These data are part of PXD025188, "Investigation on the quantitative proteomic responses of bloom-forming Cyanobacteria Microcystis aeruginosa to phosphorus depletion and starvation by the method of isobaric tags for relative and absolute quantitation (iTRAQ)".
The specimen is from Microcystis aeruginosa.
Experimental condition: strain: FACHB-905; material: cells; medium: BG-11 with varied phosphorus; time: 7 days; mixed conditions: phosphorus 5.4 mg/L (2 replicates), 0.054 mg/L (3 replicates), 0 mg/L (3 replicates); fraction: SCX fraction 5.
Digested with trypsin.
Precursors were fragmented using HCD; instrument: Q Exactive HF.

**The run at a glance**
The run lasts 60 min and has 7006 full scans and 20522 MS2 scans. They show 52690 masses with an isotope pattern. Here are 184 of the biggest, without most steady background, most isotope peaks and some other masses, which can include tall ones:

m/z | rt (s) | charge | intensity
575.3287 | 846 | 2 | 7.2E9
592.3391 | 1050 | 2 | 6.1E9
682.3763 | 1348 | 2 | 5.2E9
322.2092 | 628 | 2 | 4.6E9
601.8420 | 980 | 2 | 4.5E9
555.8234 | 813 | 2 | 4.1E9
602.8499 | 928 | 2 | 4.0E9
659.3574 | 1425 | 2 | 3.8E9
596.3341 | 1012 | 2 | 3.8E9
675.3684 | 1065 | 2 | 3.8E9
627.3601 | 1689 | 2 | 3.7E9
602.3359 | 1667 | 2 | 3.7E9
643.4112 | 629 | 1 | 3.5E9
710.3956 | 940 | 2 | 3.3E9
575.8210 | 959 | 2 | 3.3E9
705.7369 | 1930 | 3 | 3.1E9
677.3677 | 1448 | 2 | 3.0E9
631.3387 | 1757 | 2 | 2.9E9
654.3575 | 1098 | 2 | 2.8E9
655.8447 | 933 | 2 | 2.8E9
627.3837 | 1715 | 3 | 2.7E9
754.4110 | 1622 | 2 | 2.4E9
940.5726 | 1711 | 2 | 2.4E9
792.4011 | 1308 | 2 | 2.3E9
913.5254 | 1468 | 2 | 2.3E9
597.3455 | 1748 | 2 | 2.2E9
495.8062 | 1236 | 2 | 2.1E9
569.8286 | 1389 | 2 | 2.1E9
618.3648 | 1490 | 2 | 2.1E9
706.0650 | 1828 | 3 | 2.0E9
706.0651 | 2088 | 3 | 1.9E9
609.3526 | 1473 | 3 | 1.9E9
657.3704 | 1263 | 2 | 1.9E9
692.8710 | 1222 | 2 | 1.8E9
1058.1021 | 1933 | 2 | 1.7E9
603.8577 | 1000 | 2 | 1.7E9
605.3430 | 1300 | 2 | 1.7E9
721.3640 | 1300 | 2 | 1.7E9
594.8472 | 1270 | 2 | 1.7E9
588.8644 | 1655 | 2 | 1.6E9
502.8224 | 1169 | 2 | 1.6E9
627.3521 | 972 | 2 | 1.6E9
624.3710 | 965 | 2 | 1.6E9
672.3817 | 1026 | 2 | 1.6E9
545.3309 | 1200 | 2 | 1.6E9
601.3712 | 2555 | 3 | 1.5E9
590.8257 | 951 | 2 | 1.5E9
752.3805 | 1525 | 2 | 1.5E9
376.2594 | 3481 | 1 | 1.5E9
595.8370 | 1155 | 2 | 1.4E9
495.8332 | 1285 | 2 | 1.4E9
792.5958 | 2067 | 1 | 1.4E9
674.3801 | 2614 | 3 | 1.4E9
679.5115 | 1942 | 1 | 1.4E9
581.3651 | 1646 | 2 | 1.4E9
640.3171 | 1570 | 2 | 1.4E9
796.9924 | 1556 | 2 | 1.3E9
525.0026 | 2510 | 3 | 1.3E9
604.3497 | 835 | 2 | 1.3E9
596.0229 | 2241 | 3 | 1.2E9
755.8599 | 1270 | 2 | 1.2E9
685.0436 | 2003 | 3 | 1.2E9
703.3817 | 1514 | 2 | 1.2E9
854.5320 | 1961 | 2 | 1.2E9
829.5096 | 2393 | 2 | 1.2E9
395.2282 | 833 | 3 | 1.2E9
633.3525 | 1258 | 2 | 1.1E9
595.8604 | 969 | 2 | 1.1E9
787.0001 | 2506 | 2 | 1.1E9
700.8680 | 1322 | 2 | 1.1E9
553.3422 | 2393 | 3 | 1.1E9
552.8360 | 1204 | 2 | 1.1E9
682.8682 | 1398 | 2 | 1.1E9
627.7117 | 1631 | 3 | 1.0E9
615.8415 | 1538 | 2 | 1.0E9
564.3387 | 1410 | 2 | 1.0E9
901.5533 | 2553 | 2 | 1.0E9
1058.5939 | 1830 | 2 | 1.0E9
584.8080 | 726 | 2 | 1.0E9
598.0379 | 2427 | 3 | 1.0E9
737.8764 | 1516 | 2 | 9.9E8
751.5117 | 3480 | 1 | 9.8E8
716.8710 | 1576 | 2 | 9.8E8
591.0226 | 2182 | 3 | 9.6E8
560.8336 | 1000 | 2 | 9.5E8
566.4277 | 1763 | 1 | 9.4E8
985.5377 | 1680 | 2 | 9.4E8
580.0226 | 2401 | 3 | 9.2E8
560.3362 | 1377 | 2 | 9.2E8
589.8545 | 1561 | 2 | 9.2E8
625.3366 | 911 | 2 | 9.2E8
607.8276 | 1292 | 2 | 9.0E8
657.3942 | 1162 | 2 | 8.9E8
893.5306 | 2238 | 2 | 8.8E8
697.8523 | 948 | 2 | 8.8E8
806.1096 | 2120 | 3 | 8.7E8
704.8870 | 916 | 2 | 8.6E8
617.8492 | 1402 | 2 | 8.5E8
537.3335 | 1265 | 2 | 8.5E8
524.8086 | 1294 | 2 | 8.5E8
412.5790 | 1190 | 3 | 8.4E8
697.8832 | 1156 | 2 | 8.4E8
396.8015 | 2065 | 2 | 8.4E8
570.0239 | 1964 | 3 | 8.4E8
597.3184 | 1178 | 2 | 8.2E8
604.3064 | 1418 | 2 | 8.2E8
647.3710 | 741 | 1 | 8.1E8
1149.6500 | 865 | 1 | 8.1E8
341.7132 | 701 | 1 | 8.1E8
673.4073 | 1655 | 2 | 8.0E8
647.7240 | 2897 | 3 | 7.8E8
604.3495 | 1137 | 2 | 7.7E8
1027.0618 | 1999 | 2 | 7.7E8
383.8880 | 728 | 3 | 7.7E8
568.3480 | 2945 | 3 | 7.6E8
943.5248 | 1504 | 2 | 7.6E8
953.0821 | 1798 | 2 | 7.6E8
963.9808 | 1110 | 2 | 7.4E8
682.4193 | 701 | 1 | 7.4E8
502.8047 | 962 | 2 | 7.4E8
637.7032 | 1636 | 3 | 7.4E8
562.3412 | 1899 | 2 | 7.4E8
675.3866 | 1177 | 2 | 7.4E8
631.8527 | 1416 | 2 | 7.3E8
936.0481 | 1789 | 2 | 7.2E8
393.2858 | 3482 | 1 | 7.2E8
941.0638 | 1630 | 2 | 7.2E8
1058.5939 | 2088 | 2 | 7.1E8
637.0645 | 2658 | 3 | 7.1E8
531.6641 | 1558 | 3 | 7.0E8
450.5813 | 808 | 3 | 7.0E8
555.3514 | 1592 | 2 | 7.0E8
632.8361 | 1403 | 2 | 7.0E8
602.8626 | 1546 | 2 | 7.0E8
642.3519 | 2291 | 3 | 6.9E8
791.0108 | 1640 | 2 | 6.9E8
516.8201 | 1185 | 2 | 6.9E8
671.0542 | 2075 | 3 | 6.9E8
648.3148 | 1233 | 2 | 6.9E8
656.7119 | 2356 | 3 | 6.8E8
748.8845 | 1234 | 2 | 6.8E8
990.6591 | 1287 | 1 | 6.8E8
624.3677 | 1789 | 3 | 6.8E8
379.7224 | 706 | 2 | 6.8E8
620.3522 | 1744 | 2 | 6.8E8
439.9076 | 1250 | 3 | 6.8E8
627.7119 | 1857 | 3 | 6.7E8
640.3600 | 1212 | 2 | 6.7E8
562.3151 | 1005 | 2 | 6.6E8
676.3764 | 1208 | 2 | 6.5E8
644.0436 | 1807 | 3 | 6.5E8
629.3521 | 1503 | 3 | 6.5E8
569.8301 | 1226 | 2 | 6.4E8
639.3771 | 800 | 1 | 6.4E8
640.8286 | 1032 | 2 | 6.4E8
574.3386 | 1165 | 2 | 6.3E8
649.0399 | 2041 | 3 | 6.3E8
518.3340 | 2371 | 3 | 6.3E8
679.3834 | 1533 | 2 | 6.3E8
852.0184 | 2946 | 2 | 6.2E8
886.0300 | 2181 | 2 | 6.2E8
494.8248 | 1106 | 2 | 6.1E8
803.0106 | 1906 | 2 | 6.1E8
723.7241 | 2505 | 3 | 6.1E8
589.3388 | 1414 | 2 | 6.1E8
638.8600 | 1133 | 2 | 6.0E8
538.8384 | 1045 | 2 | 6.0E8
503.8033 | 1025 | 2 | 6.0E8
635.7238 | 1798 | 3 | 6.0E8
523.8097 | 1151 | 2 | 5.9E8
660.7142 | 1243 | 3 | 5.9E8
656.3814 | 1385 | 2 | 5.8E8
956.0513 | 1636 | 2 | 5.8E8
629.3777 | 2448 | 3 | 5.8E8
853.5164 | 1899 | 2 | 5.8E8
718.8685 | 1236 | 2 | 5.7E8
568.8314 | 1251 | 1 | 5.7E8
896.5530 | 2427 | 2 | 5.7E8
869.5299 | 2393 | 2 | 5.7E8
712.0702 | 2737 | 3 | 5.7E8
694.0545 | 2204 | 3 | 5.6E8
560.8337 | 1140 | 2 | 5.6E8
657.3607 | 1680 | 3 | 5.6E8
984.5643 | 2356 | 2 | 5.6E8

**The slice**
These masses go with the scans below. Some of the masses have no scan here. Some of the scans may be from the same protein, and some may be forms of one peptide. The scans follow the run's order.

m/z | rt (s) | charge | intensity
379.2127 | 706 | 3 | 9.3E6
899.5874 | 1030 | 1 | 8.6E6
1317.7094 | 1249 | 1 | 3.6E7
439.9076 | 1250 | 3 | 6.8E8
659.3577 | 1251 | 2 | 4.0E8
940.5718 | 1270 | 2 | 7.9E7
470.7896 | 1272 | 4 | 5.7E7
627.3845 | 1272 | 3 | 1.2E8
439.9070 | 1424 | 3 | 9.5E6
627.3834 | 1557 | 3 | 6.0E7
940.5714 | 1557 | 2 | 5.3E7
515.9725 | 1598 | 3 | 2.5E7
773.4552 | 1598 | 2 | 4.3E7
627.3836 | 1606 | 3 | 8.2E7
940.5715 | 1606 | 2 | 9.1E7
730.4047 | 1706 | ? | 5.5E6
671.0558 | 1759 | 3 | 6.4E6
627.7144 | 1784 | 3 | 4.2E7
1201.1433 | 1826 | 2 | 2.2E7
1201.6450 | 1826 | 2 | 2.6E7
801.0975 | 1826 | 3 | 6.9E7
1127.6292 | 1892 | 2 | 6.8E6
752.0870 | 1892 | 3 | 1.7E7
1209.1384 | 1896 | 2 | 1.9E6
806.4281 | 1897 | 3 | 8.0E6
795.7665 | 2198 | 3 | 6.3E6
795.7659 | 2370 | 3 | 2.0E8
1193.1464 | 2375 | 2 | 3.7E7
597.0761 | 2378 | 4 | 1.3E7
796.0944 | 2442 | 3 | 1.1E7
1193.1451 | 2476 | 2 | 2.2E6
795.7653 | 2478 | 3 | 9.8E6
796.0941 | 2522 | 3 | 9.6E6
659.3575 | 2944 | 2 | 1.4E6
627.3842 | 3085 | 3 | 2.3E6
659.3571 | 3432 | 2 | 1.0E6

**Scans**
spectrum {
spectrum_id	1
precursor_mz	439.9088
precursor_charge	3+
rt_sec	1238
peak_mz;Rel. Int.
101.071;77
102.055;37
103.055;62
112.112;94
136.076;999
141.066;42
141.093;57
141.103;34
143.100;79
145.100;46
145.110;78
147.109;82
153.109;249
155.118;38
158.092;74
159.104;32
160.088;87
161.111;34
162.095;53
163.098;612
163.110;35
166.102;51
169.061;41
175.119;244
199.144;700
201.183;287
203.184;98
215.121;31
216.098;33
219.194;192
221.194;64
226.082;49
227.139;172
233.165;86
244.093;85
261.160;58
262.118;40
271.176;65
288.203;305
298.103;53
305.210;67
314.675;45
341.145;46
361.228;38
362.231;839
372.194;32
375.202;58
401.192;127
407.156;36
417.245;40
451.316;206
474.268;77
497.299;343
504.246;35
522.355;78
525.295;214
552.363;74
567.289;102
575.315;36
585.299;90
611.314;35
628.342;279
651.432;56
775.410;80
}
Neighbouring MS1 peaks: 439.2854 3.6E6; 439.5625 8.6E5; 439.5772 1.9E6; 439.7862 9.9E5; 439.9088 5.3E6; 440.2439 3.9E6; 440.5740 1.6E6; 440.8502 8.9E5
Peak identities: 175.119: y1+; 288.203: y2+; 417.245: y3+; 474.268: y4+; 575.315: y5+; 362.231: b1+; 525.295: b2+; 158.092: y1-NH3+; 271.176: y2-NH3+; 628.342: y6-H2O+; 314.675: y6-H2O++; 775.410: y7-H2O+; 497.299: a2+; 102.055: E immonium; 136.076: Y immonium; 305.210: intact tag
Proposed sequence: [+304.2054]-GYFATGELR
Certainty: 99%

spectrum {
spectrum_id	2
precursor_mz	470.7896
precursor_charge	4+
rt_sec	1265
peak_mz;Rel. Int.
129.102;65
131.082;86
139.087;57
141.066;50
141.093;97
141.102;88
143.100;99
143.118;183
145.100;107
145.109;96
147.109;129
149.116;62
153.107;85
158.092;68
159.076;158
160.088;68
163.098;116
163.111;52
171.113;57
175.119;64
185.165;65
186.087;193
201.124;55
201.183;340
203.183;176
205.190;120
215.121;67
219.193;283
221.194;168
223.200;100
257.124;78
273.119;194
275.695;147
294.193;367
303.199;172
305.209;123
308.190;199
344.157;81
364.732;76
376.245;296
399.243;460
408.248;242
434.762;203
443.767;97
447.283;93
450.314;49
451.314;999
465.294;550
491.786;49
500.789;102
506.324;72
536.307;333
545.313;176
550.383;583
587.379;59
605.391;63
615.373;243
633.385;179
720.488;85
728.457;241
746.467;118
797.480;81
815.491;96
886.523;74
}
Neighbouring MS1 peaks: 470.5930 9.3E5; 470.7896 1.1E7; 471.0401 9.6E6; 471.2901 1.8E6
Peak identities: 451.314: y1+; 550.383: y2+; 275.695: y2++; 720.488: y4+; 376.245: b1+; 447.283: b2+; 633.385: b4+; 746.467: b5+; 615.373: b4-H2O+; 728.457: b5-H2O+; 815.491: b6-H2O+; 886.523: b7-H2O+; 506.324: a3+; 605.391: a4+; 257.124: int ANA; 273.119: int SAN; 344.157: int SANA; 305.209: intact tag
Proposed sequence: [+304.2054]-AASVISANAAGIVK[+304.2054]
Certainty: 99%

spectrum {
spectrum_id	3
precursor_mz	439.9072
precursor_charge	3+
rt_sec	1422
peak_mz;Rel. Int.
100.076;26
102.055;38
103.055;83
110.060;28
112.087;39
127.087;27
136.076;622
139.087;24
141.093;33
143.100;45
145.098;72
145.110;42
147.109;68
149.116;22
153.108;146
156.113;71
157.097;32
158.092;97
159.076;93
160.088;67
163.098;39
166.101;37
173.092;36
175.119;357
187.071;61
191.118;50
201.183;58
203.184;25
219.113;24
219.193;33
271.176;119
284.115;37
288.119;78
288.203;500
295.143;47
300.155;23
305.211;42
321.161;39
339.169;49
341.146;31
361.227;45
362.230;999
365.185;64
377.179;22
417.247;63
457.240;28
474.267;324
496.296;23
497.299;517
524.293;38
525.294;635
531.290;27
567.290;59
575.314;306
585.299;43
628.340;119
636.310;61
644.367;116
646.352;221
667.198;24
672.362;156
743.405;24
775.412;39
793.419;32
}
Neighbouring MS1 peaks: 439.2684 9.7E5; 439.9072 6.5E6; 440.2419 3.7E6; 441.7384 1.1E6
The same precursor as scan 1, but 3 min later. Shared peaks include that scan's b1+, b2+, y1+, y2+, y3+, y4+ and y5+.
Peak identities: 175.119: y1+; 288.203: y2+; 417.247: y3+; 474.267: y4+; 575.314: y5+; 646.352: y6+; 793.419: y7+; 362.230: b1+; 525.294: b2+; 672.362: b3+; 743.405: b4+; 158.092: y1-NH3+; 271.176: y2-NH3+; 457.240: y4-NH3+; 628.340: y6-H2O+; 775.412: y7-H2O+; 497.299: a2+; 644.367: a3+; 145.098: int AT-CO; 159.076: int TG; 173.092: int AT; 187.071: int GE; 191.118: int FA-CO; 219.113: int FA; 288.119: int TGE; 300.155: int GEL; 377.179: int FATG; 102.055: E immonium; 112.087: R-NH3 immonium; 136.076: Y immonium; 305.211: intact tag
Proposed sequence: [+304.2054]-GYFATGELR
Certainty: 99%

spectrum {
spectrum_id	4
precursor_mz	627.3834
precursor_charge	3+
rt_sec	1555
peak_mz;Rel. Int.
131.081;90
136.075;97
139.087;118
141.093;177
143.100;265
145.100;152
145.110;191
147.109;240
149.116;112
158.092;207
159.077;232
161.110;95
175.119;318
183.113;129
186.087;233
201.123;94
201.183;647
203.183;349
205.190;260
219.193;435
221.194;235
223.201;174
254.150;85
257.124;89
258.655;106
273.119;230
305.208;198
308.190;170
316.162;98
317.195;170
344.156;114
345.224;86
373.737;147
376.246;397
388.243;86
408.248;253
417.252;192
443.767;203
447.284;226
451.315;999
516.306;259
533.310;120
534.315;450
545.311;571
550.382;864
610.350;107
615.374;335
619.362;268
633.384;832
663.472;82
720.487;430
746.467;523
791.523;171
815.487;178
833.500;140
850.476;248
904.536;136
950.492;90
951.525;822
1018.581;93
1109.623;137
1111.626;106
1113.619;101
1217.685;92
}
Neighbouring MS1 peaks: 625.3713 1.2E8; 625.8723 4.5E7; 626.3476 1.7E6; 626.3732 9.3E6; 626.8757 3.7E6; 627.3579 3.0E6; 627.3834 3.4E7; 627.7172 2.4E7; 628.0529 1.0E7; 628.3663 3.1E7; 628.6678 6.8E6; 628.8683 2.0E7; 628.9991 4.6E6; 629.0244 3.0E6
Same neutral mass as scan 2, at another charge, but 5 min later. Recurring here: that scan's b1+, b2+, b4+, b5+, y1+, y2+ and y4+.
Peak identities: 451.315: y1+; 550.382: y2+; 663.472: y3+; 720.487: y4+; 791.523: y5+; 376.246: b1+; 447.284: b2+; 534.315: b3+; 633.384: b4+; 746.467: b5+; 833.500: b6+; 904.536: b7+; 1018.581: b8+; 516.306: b3-H2O+; 615.374: b4-H2O+; 815.487: b6-H2O+; 257.124: int ANA; 273.119: int SAN; 344.156: int SANA; 305.208: intact tag
Proposed sequence: [+304.2054]-AASVISANAAGIVK[+304.2054]
Certainty: 99%

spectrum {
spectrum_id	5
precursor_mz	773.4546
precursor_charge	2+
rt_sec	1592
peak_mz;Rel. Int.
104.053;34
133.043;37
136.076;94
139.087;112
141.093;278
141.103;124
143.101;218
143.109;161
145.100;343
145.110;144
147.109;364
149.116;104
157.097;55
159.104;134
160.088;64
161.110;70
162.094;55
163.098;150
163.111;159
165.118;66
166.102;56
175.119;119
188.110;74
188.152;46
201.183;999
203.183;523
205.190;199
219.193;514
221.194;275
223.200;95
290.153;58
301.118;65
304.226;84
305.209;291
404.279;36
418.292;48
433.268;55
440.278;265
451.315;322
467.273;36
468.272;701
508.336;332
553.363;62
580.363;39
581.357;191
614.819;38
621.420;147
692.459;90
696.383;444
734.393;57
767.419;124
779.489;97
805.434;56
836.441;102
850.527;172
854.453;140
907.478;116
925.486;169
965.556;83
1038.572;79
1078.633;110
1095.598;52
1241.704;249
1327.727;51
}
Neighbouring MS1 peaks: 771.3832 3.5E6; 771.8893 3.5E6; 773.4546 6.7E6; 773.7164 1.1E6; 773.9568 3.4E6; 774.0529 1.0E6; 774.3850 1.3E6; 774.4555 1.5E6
Peak identities: 451.315: y1+; 508.336: y2+; 621.420: y3+; 692.459: y4+; 779.489: y5+; 850.527: y6+; 965.556: y7+; 1078.633: y8+; 468.272: b1+; 581.357: b2+; 696.383: b3+; 767.419: b4+; 854.453: b5+; 925.486: b6+; 1038.572: b7+; 1095.598: b8+; 836.441: b5-H2O+; 907.478: b6-H2O+; 440.278: a1+; 553.363: a2+; 136.076: Y immonium; 305.209: intact tag
Proposed sequence: [+304.2054]-YLDASALGK[+304.2054]
Certainty: 99%

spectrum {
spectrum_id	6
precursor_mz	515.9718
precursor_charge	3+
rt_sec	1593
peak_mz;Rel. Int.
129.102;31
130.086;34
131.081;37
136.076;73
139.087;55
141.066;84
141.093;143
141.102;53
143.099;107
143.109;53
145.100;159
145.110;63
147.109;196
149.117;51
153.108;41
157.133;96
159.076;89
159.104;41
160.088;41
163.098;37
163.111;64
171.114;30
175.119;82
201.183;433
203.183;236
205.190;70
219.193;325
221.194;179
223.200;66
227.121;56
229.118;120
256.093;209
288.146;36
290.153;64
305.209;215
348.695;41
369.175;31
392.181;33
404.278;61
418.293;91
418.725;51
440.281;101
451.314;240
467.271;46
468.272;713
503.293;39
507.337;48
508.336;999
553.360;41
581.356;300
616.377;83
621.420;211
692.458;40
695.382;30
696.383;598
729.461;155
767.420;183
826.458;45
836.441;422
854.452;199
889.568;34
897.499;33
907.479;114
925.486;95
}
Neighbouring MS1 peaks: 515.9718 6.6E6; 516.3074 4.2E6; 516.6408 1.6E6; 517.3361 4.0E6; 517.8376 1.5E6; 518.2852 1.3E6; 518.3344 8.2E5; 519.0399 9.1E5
The same neutral mass as scan 5, in a different charge state and at about the same time. Recurring here: that scan's b3+, b4+, b5+, b6+, y1+, y2+, y3+ and y4+.
Peak identities: 451.314: y1+; 508.336: y2+; 621.420: y3+; 692.458: y4+; 468.272: b1+; 581.356: b2+; 696.383: b3+; 767.420: b4+; 854.452: b5+; 925.486: b6+; 836.441: b5-H2O+; 907.479: b6-H2O+; 440.281: a1+; 553.360: a2+; 826.458: a5+; 131.081: int AS-CO; 141.066: int AS-H2O; 159.076: int AS; 171.114: int LG; 229.118: int LD; 136.076: Y immonium; 305.209: intact tag
Proposed sequence: [+304.2054]-YLDASALGK[+304.2054]
Certainty: 99%

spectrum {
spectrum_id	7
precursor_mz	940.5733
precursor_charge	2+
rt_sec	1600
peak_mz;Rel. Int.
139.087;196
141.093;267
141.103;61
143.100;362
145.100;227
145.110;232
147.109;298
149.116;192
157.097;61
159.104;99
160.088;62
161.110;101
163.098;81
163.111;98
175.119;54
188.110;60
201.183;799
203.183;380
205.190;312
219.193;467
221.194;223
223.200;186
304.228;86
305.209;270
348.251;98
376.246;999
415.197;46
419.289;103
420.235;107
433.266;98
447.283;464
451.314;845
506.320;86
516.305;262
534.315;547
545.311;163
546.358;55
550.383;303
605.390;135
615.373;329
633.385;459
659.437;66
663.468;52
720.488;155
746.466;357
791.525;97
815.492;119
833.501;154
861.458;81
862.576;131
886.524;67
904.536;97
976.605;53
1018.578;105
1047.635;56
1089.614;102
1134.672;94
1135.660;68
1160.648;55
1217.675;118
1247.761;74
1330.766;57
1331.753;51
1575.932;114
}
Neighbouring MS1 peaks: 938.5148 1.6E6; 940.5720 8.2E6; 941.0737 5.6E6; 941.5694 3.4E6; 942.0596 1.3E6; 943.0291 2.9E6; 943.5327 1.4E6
The same neutral mass as scan 2, at another charge, but 6 min later. Recurring here: scan 2's b1+, b2+, b4+, b5+, y1+, y2+ and y4+.
Peak identities: 451.314: y1+; 550.383: y2+; 663.468: y3+; 720.488: y4+; 791.525: y5+; 976.605: y7+; 1047.635: y8+; 1134.672: y9+; 1247.761: y10+; 376.246: b1+; 447.283: b2+; 534.315: b3+; 633.385: b4+; 746.466: b5+; 833.501: b6+; 904.536: b7+; 1018.578: b8+; 1089.614: b9+; 1160.648: b10+; 1217.675: b11+; 1330.766: b12+; 516.305: b3-H2O+; 615.373: b4-H2O+; 815.492: b6-H2O+; 886.524: b7-H2O+; 348.251: a1+; 419.289: a2+; 506.320: a3+; 605.390: a4+; 305.209: intact tag
Proposed sequence: [+304.2054]-AASVISANAAGIVK[+304.2054]
Certainty: 99%

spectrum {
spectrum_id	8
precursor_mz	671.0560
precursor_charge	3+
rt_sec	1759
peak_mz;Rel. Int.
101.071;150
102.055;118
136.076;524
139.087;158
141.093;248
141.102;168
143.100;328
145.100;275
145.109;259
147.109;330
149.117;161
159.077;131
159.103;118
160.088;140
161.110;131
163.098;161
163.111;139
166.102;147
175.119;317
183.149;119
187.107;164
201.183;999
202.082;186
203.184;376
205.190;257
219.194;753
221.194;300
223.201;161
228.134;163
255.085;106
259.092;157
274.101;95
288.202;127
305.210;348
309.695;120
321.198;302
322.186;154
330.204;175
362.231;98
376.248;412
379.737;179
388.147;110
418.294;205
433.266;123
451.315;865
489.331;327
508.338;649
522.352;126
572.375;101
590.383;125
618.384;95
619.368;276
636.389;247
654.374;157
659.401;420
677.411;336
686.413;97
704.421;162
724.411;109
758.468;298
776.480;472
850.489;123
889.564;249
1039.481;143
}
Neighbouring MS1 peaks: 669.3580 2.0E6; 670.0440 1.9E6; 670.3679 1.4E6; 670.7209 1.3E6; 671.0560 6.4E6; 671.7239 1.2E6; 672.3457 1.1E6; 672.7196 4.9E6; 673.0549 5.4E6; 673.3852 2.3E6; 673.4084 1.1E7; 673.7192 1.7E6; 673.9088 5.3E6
Peak identities: 451.315: y1+; 508.338: y2+; 636.389: y3+; 850.489: y5+; 376.248: b1+; 489.331: b2+; 590.383: b3+; 677.411: b4+; 776.480: b5+; 889.564: b6+; 618.384: y3-H2O+; 619.368: y3-NH3+; 659.401: b4-H2O+; 758.468: b5-H2O+; 274.101: int SAD; 388.147: int NSAD; 101.071: Q immonium; 305.210: intact tag
Proposed sequence: [+304.2054]-AITSVINSADVQGK[+304.2054]
Certainty: 99%

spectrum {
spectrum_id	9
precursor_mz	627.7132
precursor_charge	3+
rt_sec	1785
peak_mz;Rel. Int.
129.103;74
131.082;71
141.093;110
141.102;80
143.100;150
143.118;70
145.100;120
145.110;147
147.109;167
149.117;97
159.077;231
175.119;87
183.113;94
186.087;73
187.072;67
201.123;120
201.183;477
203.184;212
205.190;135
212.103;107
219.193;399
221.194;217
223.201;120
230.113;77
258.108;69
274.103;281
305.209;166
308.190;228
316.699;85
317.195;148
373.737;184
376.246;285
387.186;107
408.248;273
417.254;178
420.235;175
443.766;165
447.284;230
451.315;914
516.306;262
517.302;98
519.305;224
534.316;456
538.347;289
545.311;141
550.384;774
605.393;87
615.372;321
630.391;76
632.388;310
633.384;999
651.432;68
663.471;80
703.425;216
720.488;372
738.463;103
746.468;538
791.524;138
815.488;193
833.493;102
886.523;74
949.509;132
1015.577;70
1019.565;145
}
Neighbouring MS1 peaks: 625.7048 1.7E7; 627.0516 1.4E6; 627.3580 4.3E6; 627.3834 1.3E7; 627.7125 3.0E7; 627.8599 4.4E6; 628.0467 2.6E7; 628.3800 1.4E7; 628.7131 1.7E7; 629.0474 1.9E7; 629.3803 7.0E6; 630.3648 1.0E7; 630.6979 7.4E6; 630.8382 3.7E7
Relative to scan 7, this peptide measures about 0.99 Da heavier. Shared peaks include scan 7's b4+, b5+, b6+, y1+, y2+, y3+, y4+ and y5+. Moved by the same mass: that scan's b8+ to 1019.565.
Peak identities: 451.315: y1+; 550.384: y2+; 663.471: y3+; 720.488: y4+; 791.524: y5+; 376.246: b1+; 447.284: b2+; 534.316: b3+; 633.384: b4+; 746.468: b5+; 833.493: b6+; 1019.565: b8+; 516.306: b3-H2O+; 615.372: b4-H2O+; 815.488: b6-H2O+; 886.523: b7-H2O+; 605.393: a4+; 131.082: int AS-CO; 159.077: int AS; 183.113: int IS-H2O; 187.072: int AN[+0.9840]; 201.123: int IS; 258.108: int AN[+0.9840]A; 274.103: int SAN[+0.9840]; 387.186: int ISAN[+0.9840]; 305.209: intact tag
Proposed sequence: [+304.2054]-AASVISAN[+0.9840]AAGIVK[+304.2054]
Certainty: 90%
Runners-up: [+304.2054]-AASVISANAAGIVK[+304.2054] picked at isotope +1, 10%

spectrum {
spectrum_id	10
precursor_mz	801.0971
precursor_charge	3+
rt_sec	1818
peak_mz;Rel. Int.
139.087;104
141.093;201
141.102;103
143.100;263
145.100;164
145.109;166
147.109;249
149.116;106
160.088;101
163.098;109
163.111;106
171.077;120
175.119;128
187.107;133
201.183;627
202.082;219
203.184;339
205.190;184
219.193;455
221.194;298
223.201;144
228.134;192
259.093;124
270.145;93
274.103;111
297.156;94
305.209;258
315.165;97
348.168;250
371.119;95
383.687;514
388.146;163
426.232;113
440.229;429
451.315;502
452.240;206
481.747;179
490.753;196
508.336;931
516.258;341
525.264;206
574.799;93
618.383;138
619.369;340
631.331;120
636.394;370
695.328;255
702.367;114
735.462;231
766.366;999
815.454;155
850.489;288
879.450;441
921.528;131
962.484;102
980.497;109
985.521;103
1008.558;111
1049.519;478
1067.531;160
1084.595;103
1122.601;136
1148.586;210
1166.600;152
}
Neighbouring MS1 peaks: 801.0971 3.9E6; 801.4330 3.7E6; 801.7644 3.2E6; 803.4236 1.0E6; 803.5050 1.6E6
Compared with scan 8, the neutral mass is about 390.12 Da heavier. Shared peaks include that scan's y1+, y2+, y3+ and y5+. Moved by the same mass: scan 8's b1+ to 766.366 (b4+ here), b2+ to 879.450 (b5+ here), b3+ to 980.497 (b6+ here), b4+ to 1067.531 (b7+ here), b5+ to 1166.600 (b8+ here).
Peak identities: 451.315: y1+; 508.336: y2+; 636.394: y3+; 735.462: y4+; 850.489: y5+; 921.528: y6+; 1008.558: y7+; 1122.601: y8+; 452.240: b1+; 695.328: b3+; 766.366: b4+; 879.450: b5+; 980.497: b6+; 1067.531: b7+; 1166.600: b8+; 618.383: y3-H2O+; 619.369: y3-NH3+; 631.331: b3-CH4SO+; 702.367: b4-CH4SO+; 815.454: b5-CH4SO+; 962.484: b6-H2O+; 1049.519: b7-H2O+; 1148.586: b8-H2O+; 187.107: int SV; 202.082: int NS; 228.134: int IN; 274.103: int SAD; 297.156: int INS-H2O; 315.165: int INS; 388.146: int NSAD; 305.209: intact tag
Proposed sequence: [+304.2054]-M[+15.9949]QDAITSVINSADVQGK[+304.2054]
Certainty: 99%

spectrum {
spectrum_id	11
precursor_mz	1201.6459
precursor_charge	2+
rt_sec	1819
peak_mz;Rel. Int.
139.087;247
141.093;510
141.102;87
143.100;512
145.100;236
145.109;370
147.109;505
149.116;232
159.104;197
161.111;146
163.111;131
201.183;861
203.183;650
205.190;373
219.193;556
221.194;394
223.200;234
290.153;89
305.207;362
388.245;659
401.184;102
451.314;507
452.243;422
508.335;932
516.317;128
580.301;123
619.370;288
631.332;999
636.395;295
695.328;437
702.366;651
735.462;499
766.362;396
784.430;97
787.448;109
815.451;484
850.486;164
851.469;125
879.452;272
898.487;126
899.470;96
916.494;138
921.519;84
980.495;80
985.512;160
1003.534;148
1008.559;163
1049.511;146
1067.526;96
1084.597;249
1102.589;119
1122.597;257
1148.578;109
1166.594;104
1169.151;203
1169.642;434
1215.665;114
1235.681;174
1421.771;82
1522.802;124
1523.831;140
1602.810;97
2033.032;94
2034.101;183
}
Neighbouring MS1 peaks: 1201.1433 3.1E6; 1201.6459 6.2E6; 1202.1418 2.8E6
Peak identities: 451.314: y1+; 508.335: y2+; 636.395: y3+; 735.462: y4+; 850.486: y5+; 921.519: y6+; 1008.559: y7+; 1122.597: y8+; 1235.681: y9+; 1421.771: y11+; 452.243: b1+; 580.301: b2+; 695.328: b3+; 766.362: b4+; 879.452: b5+; 980.495: b6+; 1067.526: b7+; 1166.594: b8+; 619.370: y3-NH3+; 631.332: b3-CH4SO+; 702.366: b4-CH4SO+; 815.451: b5-CH4SO+; 916.494: b6-CH4SO+; 1003.534: b7-CH4SO+; 1049.511: b7-H2O+; 1102.589: b8-CH4SO+; 1148.578: b8-H2O+; 1602.810: b13-CH4SO+
Proposed sequence: [+304.2054]-M[+15.9949]QDAITSVINSADVQGK[+304.2054] picked at isotope +1
Certainty: 99%

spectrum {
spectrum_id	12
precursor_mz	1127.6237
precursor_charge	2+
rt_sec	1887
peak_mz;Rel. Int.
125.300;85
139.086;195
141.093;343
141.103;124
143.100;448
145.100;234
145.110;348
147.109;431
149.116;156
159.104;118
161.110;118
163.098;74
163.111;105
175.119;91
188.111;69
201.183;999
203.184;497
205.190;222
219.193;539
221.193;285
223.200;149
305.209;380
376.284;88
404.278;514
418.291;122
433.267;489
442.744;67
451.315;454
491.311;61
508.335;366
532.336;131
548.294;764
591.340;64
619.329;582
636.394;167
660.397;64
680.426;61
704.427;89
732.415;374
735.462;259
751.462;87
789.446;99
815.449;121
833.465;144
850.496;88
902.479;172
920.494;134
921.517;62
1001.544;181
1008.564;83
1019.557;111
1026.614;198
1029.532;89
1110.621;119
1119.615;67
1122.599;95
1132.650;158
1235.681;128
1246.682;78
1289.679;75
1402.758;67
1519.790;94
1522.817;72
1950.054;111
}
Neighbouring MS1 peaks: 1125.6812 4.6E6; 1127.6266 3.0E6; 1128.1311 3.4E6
Against scan 8, the neutral mass is about 243.09 Da heavier. Shared peaks include scan 8's y1+, y2+, y3+ and y5+. Shifted by that mass: that scan's b1+ to 619.329 (b3+ here), b2+ to 732.415 (b4+ here), b3+ to 833.465 (b5+ here), b4+ to 920.494 (b6+ here), b5+ to 1019.557 (b7+ here).
Peak identities: 451.315: y1+; 508.335: y2+; 636.394: y3+; 735.462: y4+; 850.496: y5+; 921.517: y6+; 1008.564: y7+; 1122.599: y8+; 1235.681: y9+; 1522.817: y12+; 433.267: b1+; 548.294: b2+; 619.329: b3+; 732.415: b4+; 833.465: b5+; 920.494: b6+; 1019.557: b7+; 1132.650: b8+; 1246.682: b9+; 1519.790: b12+; 491.311: y2-NH3+; 815.449: b5-H2O+; 902.479: b6-H2O+; 1001.544: b7-H2O+; 591.340: a3+; 305.209: intact tag
Proposed sequence: [+304.2054]-QDAITSVINSADVQGK[+304.2054]
Certainty: 99%

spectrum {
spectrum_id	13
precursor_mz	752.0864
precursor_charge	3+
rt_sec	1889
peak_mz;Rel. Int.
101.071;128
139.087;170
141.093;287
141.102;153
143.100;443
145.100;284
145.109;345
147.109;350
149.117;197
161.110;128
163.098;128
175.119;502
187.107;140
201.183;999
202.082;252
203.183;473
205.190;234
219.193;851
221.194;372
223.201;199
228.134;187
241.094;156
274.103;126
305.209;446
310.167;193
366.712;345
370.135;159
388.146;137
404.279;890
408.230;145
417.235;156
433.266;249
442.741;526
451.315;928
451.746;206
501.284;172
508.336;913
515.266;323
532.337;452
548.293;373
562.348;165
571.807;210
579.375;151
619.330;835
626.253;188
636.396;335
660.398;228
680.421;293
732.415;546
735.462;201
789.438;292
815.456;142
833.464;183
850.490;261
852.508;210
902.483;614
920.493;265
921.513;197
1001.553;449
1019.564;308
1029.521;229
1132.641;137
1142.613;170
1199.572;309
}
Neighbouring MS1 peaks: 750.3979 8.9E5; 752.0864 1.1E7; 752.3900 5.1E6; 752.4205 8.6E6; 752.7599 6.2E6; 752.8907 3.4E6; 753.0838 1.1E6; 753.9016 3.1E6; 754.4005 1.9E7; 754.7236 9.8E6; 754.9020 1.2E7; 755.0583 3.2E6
The same neutral mass as scan 12, at another charge and at about the same time. Shared peaks include that scan's b7+, b8+, y1+, y2+, y3+, y4+, y5+ and y6+.
Peak identities: 451.315: y1+; 508.336: y2+; 636.396: y3+; 735.462: y4+; 850.490: y5+; 921.513: y6+; 433.266: b1+; 548.293: b2+; 619.330: b3+; 732.415: b4+; 833.464: b5+; 920.493: b6+; 1019.564: b7+; 1132.641: b8+; 417.235: y5-NH3++; 815.456: b5-H2O+; 902.483: b6-H2O+; 1001.553: b7-H2O+; 274.103: int SAD; 388.146: int NSAD; 101.071: Q immonium; 305.209: intact tag
Proposed sequence: [+304.2054]-QDAITSVINSADVQGK[+304.2054]
Certainty: 99%

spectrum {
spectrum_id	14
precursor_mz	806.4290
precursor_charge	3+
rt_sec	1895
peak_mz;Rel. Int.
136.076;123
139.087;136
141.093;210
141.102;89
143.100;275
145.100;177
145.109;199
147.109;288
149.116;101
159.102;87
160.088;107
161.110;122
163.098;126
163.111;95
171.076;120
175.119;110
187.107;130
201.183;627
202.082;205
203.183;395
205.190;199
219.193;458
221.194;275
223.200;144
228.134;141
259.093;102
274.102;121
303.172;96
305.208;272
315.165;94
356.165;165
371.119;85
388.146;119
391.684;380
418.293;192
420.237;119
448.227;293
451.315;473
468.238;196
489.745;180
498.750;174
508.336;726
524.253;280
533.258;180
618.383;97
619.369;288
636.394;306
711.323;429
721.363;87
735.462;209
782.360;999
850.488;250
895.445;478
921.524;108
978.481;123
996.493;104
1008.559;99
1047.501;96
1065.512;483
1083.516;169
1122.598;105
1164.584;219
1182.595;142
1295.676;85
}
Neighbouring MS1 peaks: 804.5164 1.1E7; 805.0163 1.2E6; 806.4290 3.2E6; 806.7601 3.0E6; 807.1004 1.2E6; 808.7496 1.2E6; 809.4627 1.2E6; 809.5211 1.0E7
Against scan 10, the neutral mass is about 16.00 Da heavier. Recurring here: that scan's y1+, y2+, y3+, y4+, y5+, y6+, y7+ and y8+. Shifted by that mass: that scan's b1+ to 468.238, b3+ to 711.323, b4+ to 782.360, b5+ to 895.445, b6+ to 996.493.
Peak identities: 451.315: y1+; 508.336: y2+; 636.394: y3+; 735.462: y4+; 850.488: y5+; 921.524: y6+; 1008.559: y7+; 1122.598: y8+; 468.238: b1+; 711.323: b3+; 782.360: b4+; 895.445: b5+; 996.493: b6+; 1083.516: b7+; 1182.595: b8+; 1295.676: b9+; 618.383: y3-H2O+; 619.369: y3-NH3+; 978.481: b6-H2O+; 1065.512: b7-H2O+; 1164.584: b8-H2O+; 187.107: int SV; 202.082: int NS; 228.134: int IN; 274.102: int SAD; 315.165: int INS; 388.146: int NSAD; 305.208: intact tag
Proposed sequence: [+304.2054]-M[+31.9898]QDAITSVINSADVQGK[+304.2054]
Certainty: 90%

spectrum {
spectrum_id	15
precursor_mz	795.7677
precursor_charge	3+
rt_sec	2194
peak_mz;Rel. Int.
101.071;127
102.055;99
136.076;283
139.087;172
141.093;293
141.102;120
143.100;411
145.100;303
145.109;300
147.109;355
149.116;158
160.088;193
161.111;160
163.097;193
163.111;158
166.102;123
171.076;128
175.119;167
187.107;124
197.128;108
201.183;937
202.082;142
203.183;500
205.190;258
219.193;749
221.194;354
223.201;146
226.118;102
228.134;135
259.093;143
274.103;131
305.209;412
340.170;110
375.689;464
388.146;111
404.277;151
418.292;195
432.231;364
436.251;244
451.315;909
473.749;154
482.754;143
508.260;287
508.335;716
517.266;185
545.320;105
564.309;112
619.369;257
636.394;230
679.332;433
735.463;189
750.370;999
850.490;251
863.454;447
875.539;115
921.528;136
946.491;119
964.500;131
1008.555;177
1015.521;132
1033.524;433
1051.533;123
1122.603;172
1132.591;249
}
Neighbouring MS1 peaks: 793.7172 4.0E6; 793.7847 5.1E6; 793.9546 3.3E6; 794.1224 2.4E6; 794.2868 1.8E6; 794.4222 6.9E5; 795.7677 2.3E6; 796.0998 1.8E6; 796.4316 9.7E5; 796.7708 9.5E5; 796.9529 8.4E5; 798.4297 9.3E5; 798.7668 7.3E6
Relative to scan 10, this peptide measures about 15.99 Da lighter. The peaks in common include that scan's y1+, y2+, y3+, y4+, y5+, y6+, y7+ and y8+. Shifted by that mass: that scan's b1+ to 436.251, b3+ to 679.332, b4+ to 750.370, b5+ to 863.454, b6+ to 964.500.
Peak identities: 451.315: y1+; 508.335: y2+; 636.394: y3+; 735.463: y4+; 850.490: y5+; 921.528: y6+; 1008.555: y7+; 1122.603: y8+; 436.251: b1+; 564.309: b2+; 679.332: b3+; 750.370: b4+; 863.454: b5+; 964.500: b6+; 1051.533: b7+; 619.369: y3-NH3+; 946.491: b6-H2O+; 1033.524: b7-H2O+; 1132.591: b8-H2O+; 274.103: int SAD; 388.146: int NSAD; 101.071: Q immonium; 305.209: intact tag
Proposed sequence: [+304.2054]-MQDAITSVINSADVQGK[+304.2054]
Certainty: 99%

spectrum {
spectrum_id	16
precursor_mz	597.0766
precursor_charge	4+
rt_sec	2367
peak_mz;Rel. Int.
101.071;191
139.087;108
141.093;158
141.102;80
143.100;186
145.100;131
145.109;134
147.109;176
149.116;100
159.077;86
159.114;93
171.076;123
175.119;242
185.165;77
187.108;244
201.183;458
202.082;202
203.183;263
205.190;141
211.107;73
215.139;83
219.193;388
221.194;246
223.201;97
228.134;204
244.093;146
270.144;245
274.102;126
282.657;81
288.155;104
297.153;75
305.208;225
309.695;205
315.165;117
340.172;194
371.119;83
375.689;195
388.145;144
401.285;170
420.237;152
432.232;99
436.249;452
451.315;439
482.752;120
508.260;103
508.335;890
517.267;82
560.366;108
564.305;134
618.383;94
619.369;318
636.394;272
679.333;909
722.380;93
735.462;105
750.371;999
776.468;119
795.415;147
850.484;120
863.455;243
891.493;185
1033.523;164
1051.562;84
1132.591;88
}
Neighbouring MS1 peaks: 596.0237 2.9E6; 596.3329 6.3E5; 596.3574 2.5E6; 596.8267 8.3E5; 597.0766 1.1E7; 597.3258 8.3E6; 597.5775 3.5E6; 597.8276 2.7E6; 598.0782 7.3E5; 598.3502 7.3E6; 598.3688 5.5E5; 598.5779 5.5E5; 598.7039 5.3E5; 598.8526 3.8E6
Same neutral mass as scan 15, at another charge, but 3 min later. The peaks in common include that scan's b3+, b4+, b5+, y1+, y2+, y3+, y4+ and y5+.
Peak identities: 451.315: y1+; 508.335: y2+; 636.394: y3+; 735.462: y4+; 850.484: y5+; 436.249: b1+; 564.305: b2+; 679.333: b3+; 750.371: b4+; 863.455: b5+; 618.383: y3-H2O+; 619.369: y3-NH3+; 1033.523: b7-H2O+; 1132.591: b8-H2O+; 722.380: a4+; 270.144: int TSV-H2O; 274.102: int SAD; 288.155: int TSV; 297.153: int INS-H2O; 315.165: int INS; 388.145: int NSAD; 101.071: Q immonium; 305.208: intact tag
Proposed sequence: [+304.2054]-MQDAITSVINSADVQGK[+304.2054]
Certainty: 99%

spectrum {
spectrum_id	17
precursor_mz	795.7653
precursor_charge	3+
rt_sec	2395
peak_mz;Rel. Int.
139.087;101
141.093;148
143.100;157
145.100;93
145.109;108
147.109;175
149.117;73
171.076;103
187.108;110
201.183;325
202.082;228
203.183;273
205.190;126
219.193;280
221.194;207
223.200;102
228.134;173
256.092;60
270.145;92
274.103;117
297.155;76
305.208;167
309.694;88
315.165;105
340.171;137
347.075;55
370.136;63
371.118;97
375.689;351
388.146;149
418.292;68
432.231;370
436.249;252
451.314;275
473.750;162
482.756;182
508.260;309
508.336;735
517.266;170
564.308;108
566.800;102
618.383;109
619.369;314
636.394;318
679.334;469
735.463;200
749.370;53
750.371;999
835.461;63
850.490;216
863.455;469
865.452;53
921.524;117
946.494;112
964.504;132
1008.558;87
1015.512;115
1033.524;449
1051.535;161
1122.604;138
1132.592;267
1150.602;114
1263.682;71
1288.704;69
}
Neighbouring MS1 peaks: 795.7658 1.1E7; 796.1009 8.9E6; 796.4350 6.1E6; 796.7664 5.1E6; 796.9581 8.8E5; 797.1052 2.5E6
Same neutral mass as scan 16, in a different charge state and at about the same time. Recurring here: that scan's b3+, b4+, b5+, y1+, y2+, y3+, y4+ and y5+.
Peak identities: 451.314: y1+; 508.336: y2+; 636.394: y3+; 735.463: y4+; 850.490: y5+; 921.524: y6+; 1008.558: y7+; 1122.604: y8+; 436.249: b1+; 564.308: b2+; 679.334: b3+; 750.371: b4+; 863.455: b5+; 964.504: b6+; 1051.535: b7+; 1150.602: b8+; 1263.682: b9+; 618.383: y3-H2O+; 619.369: y3-NH3+; 946.494: b6-H2O+; 1033.524: b7-H2O+; 1132.592: b8-H2O+; 835.461: a5+; 187.108: int SV; 202.082: int NS; 228.134: int IN; 256.092: int SAD-H2O; 274.103: int SAD; 297.155: int INS-H2O; 315.165: int INS; 388.146: int NSAD; 305.208: intact tag
Proposed sequence: [+304.2054]-MQDAITSVINSADVQGK[+304.2054]
Certainty: 99%

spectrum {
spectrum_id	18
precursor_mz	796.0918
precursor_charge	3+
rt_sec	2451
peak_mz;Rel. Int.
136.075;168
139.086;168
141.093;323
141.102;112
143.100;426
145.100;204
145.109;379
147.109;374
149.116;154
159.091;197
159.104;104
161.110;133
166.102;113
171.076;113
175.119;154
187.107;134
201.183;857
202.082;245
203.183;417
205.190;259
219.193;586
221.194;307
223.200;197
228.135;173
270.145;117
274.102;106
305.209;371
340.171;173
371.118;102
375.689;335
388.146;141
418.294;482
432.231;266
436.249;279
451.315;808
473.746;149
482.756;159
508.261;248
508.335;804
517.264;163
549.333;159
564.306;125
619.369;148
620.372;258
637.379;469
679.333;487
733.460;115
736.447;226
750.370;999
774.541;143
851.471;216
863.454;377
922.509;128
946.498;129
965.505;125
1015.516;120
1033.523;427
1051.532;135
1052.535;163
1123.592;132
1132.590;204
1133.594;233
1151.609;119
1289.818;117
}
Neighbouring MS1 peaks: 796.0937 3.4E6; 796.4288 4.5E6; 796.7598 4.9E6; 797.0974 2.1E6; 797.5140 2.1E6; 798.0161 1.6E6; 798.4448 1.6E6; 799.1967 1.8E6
Against scan 15, this peptide measures about 0.97 Da heavier. Recurring here: scan 15's b1+, b2+, b3+, b4+, b5+, b7+, y1+ and y2+. Moved by the same mass: that scan's y3+ to 637.379, y4+ to 736.447, y5+ to 851.471, y6+ to 922.509.
Peak identities: 451.315: y1+; 508.335: y2+; 637.379: y3+; 736.447: y4+; 851.471: y5+; 922.509: y6+; 436.249: b1+; 564.306: b2+; 679.333: b3+; 750.370: b4+; 863.454: b5+; 1051.532: b7+; 619.369: y3-H2O+; 946.498: b6-H2O+; 1033.523: b7-H2O+; 1132.590: b8-H2O+; 274.102: int SAD; 388.146: int NSAD; 305.209: intact tag; 1052.535: b7+ isotope; 1133.594: b8-H2O+ isotope
Proposed sequence: [+304.2054]-MQDAITSVINSADVQ[+0.9840]GK[+304.2054]
Certainty: 99%

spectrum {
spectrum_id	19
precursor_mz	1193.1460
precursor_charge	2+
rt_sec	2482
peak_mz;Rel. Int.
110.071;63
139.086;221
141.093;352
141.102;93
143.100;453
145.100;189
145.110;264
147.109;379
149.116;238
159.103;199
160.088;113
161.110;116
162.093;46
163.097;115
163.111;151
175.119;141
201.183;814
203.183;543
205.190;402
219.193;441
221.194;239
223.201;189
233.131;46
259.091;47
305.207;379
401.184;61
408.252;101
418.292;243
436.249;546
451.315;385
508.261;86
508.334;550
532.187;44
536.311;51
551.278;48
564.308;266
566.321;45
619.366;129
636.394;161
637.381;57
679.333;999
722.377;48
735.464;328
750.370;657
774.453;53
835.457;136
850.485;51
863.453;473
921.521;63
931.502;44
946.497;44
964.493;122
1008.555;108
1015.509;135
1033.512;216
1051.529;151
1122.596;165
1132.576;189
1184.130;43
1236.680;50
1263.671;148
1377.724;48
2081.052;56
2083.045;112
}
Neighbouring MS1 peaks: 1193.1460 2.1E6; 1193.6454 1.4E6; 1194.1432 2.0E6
The same neutral mass as scan 16, at another charge, but 2 min later. Shared peaks include that scan's b3+, b4+, b5+, y1+, y2+, y3+, y4+ and y5+.
Peak identities: 451.315: y1+; 508.334: y2+; 636.394: y3+; 735.464: y4+; 850.485: y5+; 921.521: y6+; 1008.555: y7+; 1122.596: y8+; 436.249: b1+; 564.308: b2+; 679.333: b3+; 750.370: b4+; 863.453: b5+; 964.493: b6+; 1051.529: b7+; 1263.671: b9+; 1377.724: b10+; 619.366: y3-NH3+; 946.497: b6-H2O+; 1033.512: b7-H2O+; 408.252: a1+; 536.311: a2+; 722.377: a4+; 835.457: a5+; 1184.130: precursor-H2O++
Proposed sequence: [+304.2054]-MQDAITSVINSADVQGK[+304.2054]
Certainty: 99%

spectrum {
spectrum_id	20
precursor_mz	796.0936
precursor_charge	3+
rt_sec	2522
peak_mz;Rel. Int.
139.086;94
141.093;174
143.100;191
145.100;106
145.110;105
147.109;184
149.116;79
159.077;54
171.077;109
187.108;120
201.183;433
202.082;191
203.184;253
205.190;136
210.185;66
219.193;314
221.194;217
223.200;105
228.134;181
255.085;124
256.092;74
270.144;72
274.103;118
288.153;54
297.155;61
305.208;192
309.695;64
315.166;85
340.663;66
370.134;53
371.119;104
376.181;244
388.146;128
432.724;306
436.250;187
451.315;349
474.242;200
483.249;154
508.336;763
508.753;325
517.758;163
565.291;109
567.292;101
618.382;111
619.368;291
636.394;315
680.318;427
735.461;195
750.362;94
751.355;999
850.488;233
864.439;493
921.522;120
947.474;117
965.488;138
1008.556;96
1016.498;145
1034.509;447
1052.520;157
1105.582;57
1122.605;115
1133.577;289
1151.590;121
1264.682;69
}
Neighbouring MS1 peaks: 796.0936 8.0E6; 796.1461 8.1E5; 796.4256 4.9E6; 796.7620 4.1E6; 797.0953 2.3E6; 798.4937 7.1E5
Same precursor as scan 18. A modification may sit on another residue here, which would move the fragments between the two sites. Recurring here: scan 18's b1+, y1+ and y2+.
Peak identities: 451.315: y1+; 508.336: y2+; 636.394: y3+; 735.461: y4+; 850.488: y5+; 921.522: y6+; 1008.556: y7+; 1122.605: y8+; 436.250: b1+; 565.291: b2+; 680.318: b3+; 751.355: b4+; 864.439: b5+; 965.488: b6+; 1052.520: b7+; 1151.590: b8+; 618.382: y3-H2O+; 619.368: y3-NH3+; 1105.582: y8-NH3+; 947.474: b6-H2O+; 1034.509: b7-H2O+; 1133.577: b8-H2O+; 159.077: int SA; 187.108: int SV; 202.082: int NS; 228.134: int IN; 256.092: int SAD-H2O; 270.144: int TSV-H2O; 274.103: int SAD; 288.153: int TSV; 297.155: int INS-H2O; 315.166: int INS; 388.146: int NSAD; 305.208: intact tag
Proposed sequence: [+304.2054]-MQ[+0.9840]DAITSVINSADVQGK[+304.2054]
Certainty: 99%

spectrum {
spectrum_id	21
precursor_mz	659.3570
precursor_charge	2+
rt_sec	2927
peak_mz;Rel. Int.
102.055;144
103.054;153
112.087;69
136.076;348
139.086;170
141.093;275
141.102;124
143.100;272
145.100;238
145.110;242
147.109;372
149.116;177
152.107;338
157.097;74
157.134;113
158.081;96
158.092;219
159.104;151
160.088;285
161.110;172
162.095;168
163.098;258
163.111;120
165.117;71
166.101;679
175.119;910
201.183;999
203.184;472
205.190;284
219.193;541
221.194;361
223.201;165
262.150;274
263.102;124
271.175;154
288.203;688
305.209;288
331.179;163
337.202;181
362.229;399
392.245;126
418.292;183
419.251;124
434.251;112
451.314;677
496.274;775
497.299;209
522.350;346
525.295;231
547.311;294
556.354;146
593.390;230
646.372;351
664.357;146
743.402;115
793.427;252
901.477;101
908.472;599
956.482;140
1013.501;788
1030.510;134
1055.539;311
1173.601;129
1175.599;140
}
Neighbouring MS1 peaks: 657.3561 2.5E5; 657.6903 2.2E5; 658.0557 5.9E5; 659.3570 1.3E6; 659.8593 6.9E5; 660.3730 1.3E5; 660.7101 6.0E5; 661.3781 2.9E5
The same neutral mass as scan 3, at another charge, but 25 min later. Shared peaks include scan 3's b1+, b2+, b4+, y1+, y2+ and y7+.
Peak identities: 175.119: y1+; 288.203: y2+; 793.427: y7+; 956.482: y8+; 362.229: b1+; 525.295: b2+; 743.402: b4+; 901.477: b6+; 1030.510: b7+; 158.092: y1-NH3+; 271.175: y2-NH3+; 497.299: a2+; 102.055: E immonium; 112.087: R-NH3 immonium; 136.076: Y immonium
Proposed sequence: [+304.2054]-GYFATGELR
Certainty: 99%

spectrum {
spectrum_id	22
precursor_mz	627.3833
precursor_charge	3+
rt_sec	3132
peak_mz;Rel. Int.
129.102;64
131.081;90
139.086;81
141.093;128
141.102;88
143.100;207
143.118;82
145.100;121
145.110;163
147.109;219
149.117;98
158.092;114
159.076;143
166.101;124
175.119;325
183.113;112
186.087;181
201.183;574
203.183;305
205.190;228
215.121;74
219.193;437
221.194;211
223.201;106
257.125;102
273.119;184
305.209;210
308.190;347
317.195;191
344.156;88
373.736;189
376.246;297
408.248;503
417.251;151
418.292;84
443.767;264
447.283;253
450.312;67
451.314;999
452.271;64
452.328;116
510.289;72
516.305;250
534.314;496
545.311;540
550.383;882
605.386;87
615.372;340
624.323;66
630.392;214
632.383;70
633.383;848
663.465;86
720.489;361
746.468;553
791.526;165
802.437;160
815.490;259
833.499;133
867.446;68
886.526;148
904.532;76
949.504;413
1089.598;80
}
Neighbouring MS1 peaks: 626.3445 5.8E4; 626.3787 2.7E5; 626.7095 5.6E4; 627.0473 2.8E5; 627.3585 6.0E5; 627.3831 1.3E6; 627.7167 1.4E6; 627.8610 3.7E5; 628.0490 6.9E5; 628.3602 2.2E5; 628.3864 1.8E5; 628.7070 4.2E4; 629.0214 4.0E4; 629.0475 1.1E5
Same precursor as scan 4, but 26 min later. The peaks in common include scan 4's b5+, b6+, b7+, y1+, y2+, y3+, y4+ and y5+.
Peak identities: 451.314: y1+; 550.383: y2+; 663.465: y3+; 720.489: y4+; 791.526: y5+; 376.246: b1+; 447.283: b2+; 534.314: b3+; 633.383: b4+; 746.468: b5+; 833.499: b6+; 904.532: b7+; 516.305: b3-H2O+; 615.372: b4-H2O+; 815.490: b6-H2O+; 886.526: b7-H2O+; 605.386: a4+; 131.081: int AS-CO; 158.092: int AN-CO; 159.076: int AS; 186.087: int AN; 257.125: int ANA; 273.119: int SAN; 344.156: int SANA; 305.209: intact tag
Proposed sequence: [+304.2054]-AASVISANAAGIVK[+304.2054]
Certainty: 99%

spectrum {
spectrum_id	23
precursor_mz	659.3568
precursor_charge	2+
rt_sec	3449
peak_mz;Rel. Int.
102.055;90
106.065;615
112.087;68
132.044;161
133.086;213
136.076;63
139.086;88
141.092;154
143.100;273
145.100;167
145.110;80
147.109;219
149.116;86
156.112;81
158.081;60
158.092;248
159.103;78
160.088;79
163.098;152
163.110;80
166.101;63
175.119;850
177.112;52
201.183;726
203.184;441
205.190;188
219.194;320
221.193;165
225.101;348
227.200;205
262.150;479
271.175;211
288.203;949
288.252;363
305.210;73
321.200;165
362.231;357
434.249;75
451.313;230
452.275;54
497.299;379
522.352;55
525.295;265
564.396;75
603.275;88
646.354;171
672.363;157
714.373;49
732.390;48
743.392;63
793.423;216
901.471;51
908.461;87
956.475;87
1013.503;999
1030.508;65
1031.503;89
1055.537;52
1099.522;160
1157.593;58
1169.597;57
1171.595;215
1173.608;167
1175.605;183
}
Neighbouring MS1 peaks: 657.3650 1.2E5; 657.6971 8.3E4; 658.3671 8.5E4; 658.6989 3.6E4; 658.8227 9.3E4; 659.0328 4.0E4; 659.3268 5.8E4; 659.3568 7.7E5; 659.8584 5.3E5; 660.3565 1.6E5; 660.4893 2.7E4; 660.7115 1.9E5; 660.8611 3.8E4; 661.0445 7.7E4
The same precursor as scan 21, but 9 min later. The peaks in common include that scan's b2+, b4+, b6+, b7+, y1+, y2+, y7+ and y8+.
Peak identities: 175.119: y1+; 288.203: y2+; 646.354: y6+; 793.423: y7+; 956.475: y8+; 362.231: b1+; 525.295: b2+; 672.363: b3+; 743.392: b4+; 901.471: b6+; 1030.508: b7+; 158.092: y1-NH3+; 271.175: y2-NH3+; 497.299: a2+; 102.055: E immonium; 112.087: R-NH3 immonium; 136.076: Y immonium; 305.210: intact tag
Proposed sequence: [+304.2054]-GYFATGELR
Certainty: 99%

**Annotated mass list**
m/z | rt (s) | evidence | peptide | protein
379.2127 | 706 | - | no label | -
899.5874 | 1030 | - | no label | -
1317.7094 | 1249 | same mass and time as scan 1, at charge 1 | [+304.2054]-GYFATGELR | apcB
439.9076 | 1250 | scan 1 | [+304.2054]-GYFATGELR | apcB
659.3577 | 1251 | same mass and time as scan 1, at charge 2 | [+304.2054]-GYFATGELR | apcB
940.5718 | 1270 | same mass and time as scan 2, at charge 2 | [+304.2054]-AASVISANAAGIVK[+304.2054] | apcB
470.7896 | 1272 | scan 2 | [+304.2054]-AASVISANAAGIVK[+304.2054] | apcB
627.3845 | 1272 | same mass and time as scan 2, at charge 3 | [+304.2054]-AASVISANAAGIVK[+304.2054] | apcB
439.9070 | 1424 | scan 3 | [+304.2054]-GYFATGELR | apcB
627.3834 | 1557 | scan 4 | [+304.2054]-AASVISANAAGIVK[+304.2054] | apcB
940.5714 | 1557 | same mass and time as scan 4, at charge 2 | [+304.2054]-AASVISANAAGIVK[+304.2054] | apcB
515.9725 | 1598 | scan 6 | [+304.2054]-YLDASALGK[+304.2054] | apcB
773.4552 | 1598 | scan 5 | [+304.2054]-YLDASALGK[+304.2054] | apcB
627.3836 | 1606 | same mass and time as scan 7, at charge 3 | [+304.2054]-AASVISANAAGIVK[+304.2054] | apcB
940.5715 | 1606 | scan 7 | [+304.2054]-AASVISANAAGIVK[+304.2054] | apcB
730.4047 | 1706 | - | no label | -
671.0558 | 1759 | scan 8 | [+304.2054]-AITSVINSADVQGK[+304.2054] | apcB
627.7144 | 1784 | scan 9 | [+304.2054]-AASVISAN[+0.9840]AAGIVK[+304.2054] | apcB
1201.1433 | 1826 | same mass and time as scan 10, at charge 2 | [+304.2054]-M[+15.9949]QDAITSVINSADVQGK[+304.2054] | apcB
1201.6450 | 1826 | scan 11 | [+304.2054]-M[+15.9949]QDAITSVINSADVQGK[+304.2054] picked at isotope +1 | apcB
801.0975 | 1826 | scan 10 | [+304.2054]-M[+15.9949]QDAITSVINSADVQGK[+304.2054] | apcB
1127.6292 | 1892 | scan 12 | [+304.2054]-QDAITSVINSADVQGK[+304.2054] | apcB
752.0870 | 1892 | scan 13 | [+304.2054]-QDAITSVINSADVQGK[+304.2054] | apcB
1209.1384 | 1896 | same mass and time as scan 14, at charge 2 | [+304.2054]-M[+31.9898]QDAITSVINSADVQGK[+304.2054] | apcB
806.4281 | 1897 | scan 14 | [+304.2054]-M[+31.9898]QDAITSVINSADVQGK[+304.2054] | apcB
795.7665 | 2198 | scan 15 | [+304.2054]-MQDAITSVINSADVQGK[+304.2054] | apcB
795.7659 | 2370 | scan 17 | [+304.2054]-MQDAITSVINSADVQGK[+304.2054] | apcB
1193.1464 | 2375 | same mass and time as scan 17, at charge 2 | [+304.2054]-MQDAITSVINSADVQGK[+304.2054] | apcB
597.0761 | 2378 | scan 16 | [+304.2054]-MQDAITSVINSADVQGK[+304.2054] | apcB
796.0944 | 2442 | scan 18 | [+304.2054]-MQDAITSVINSADVQ[+0.9840]GK[+304.2054] | apcB
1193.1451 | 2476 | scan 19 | [+304.2054]-MQDAITSVINSADVQGK[+304.2054] | apcB
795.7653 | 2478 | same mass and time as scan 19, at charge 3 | [+304.2054]-MQDAITSVINSADVQGK[+304.2054] | apcB
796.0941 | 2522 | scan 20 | [+304.2054]-MQ[+0.9840]DAITSVINSADVQGK[+304.2054] | apcB
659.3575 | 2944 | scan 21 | [+304.2054]-GYFATGELR | apcB
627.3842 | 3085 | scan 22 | [+304.2054]-AASVISANAAGIVK[+304.2054] | apcB
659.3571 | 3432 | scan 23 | [+304.2054]-GYFATGELR | apcB

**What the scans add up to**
- Scans 1, 2, 3, 4, 5, 6, 7, 8, 9, 10, 11, 12, 13, 14, 15, 16, 17, 18, 19, 20, 21, 22 and 23: 6 peptides of Allophycocyanin beta subunit (apcB, B0JRU8). These scans cover residues 1-26, 29-37 and 40-53 of its 161 residues.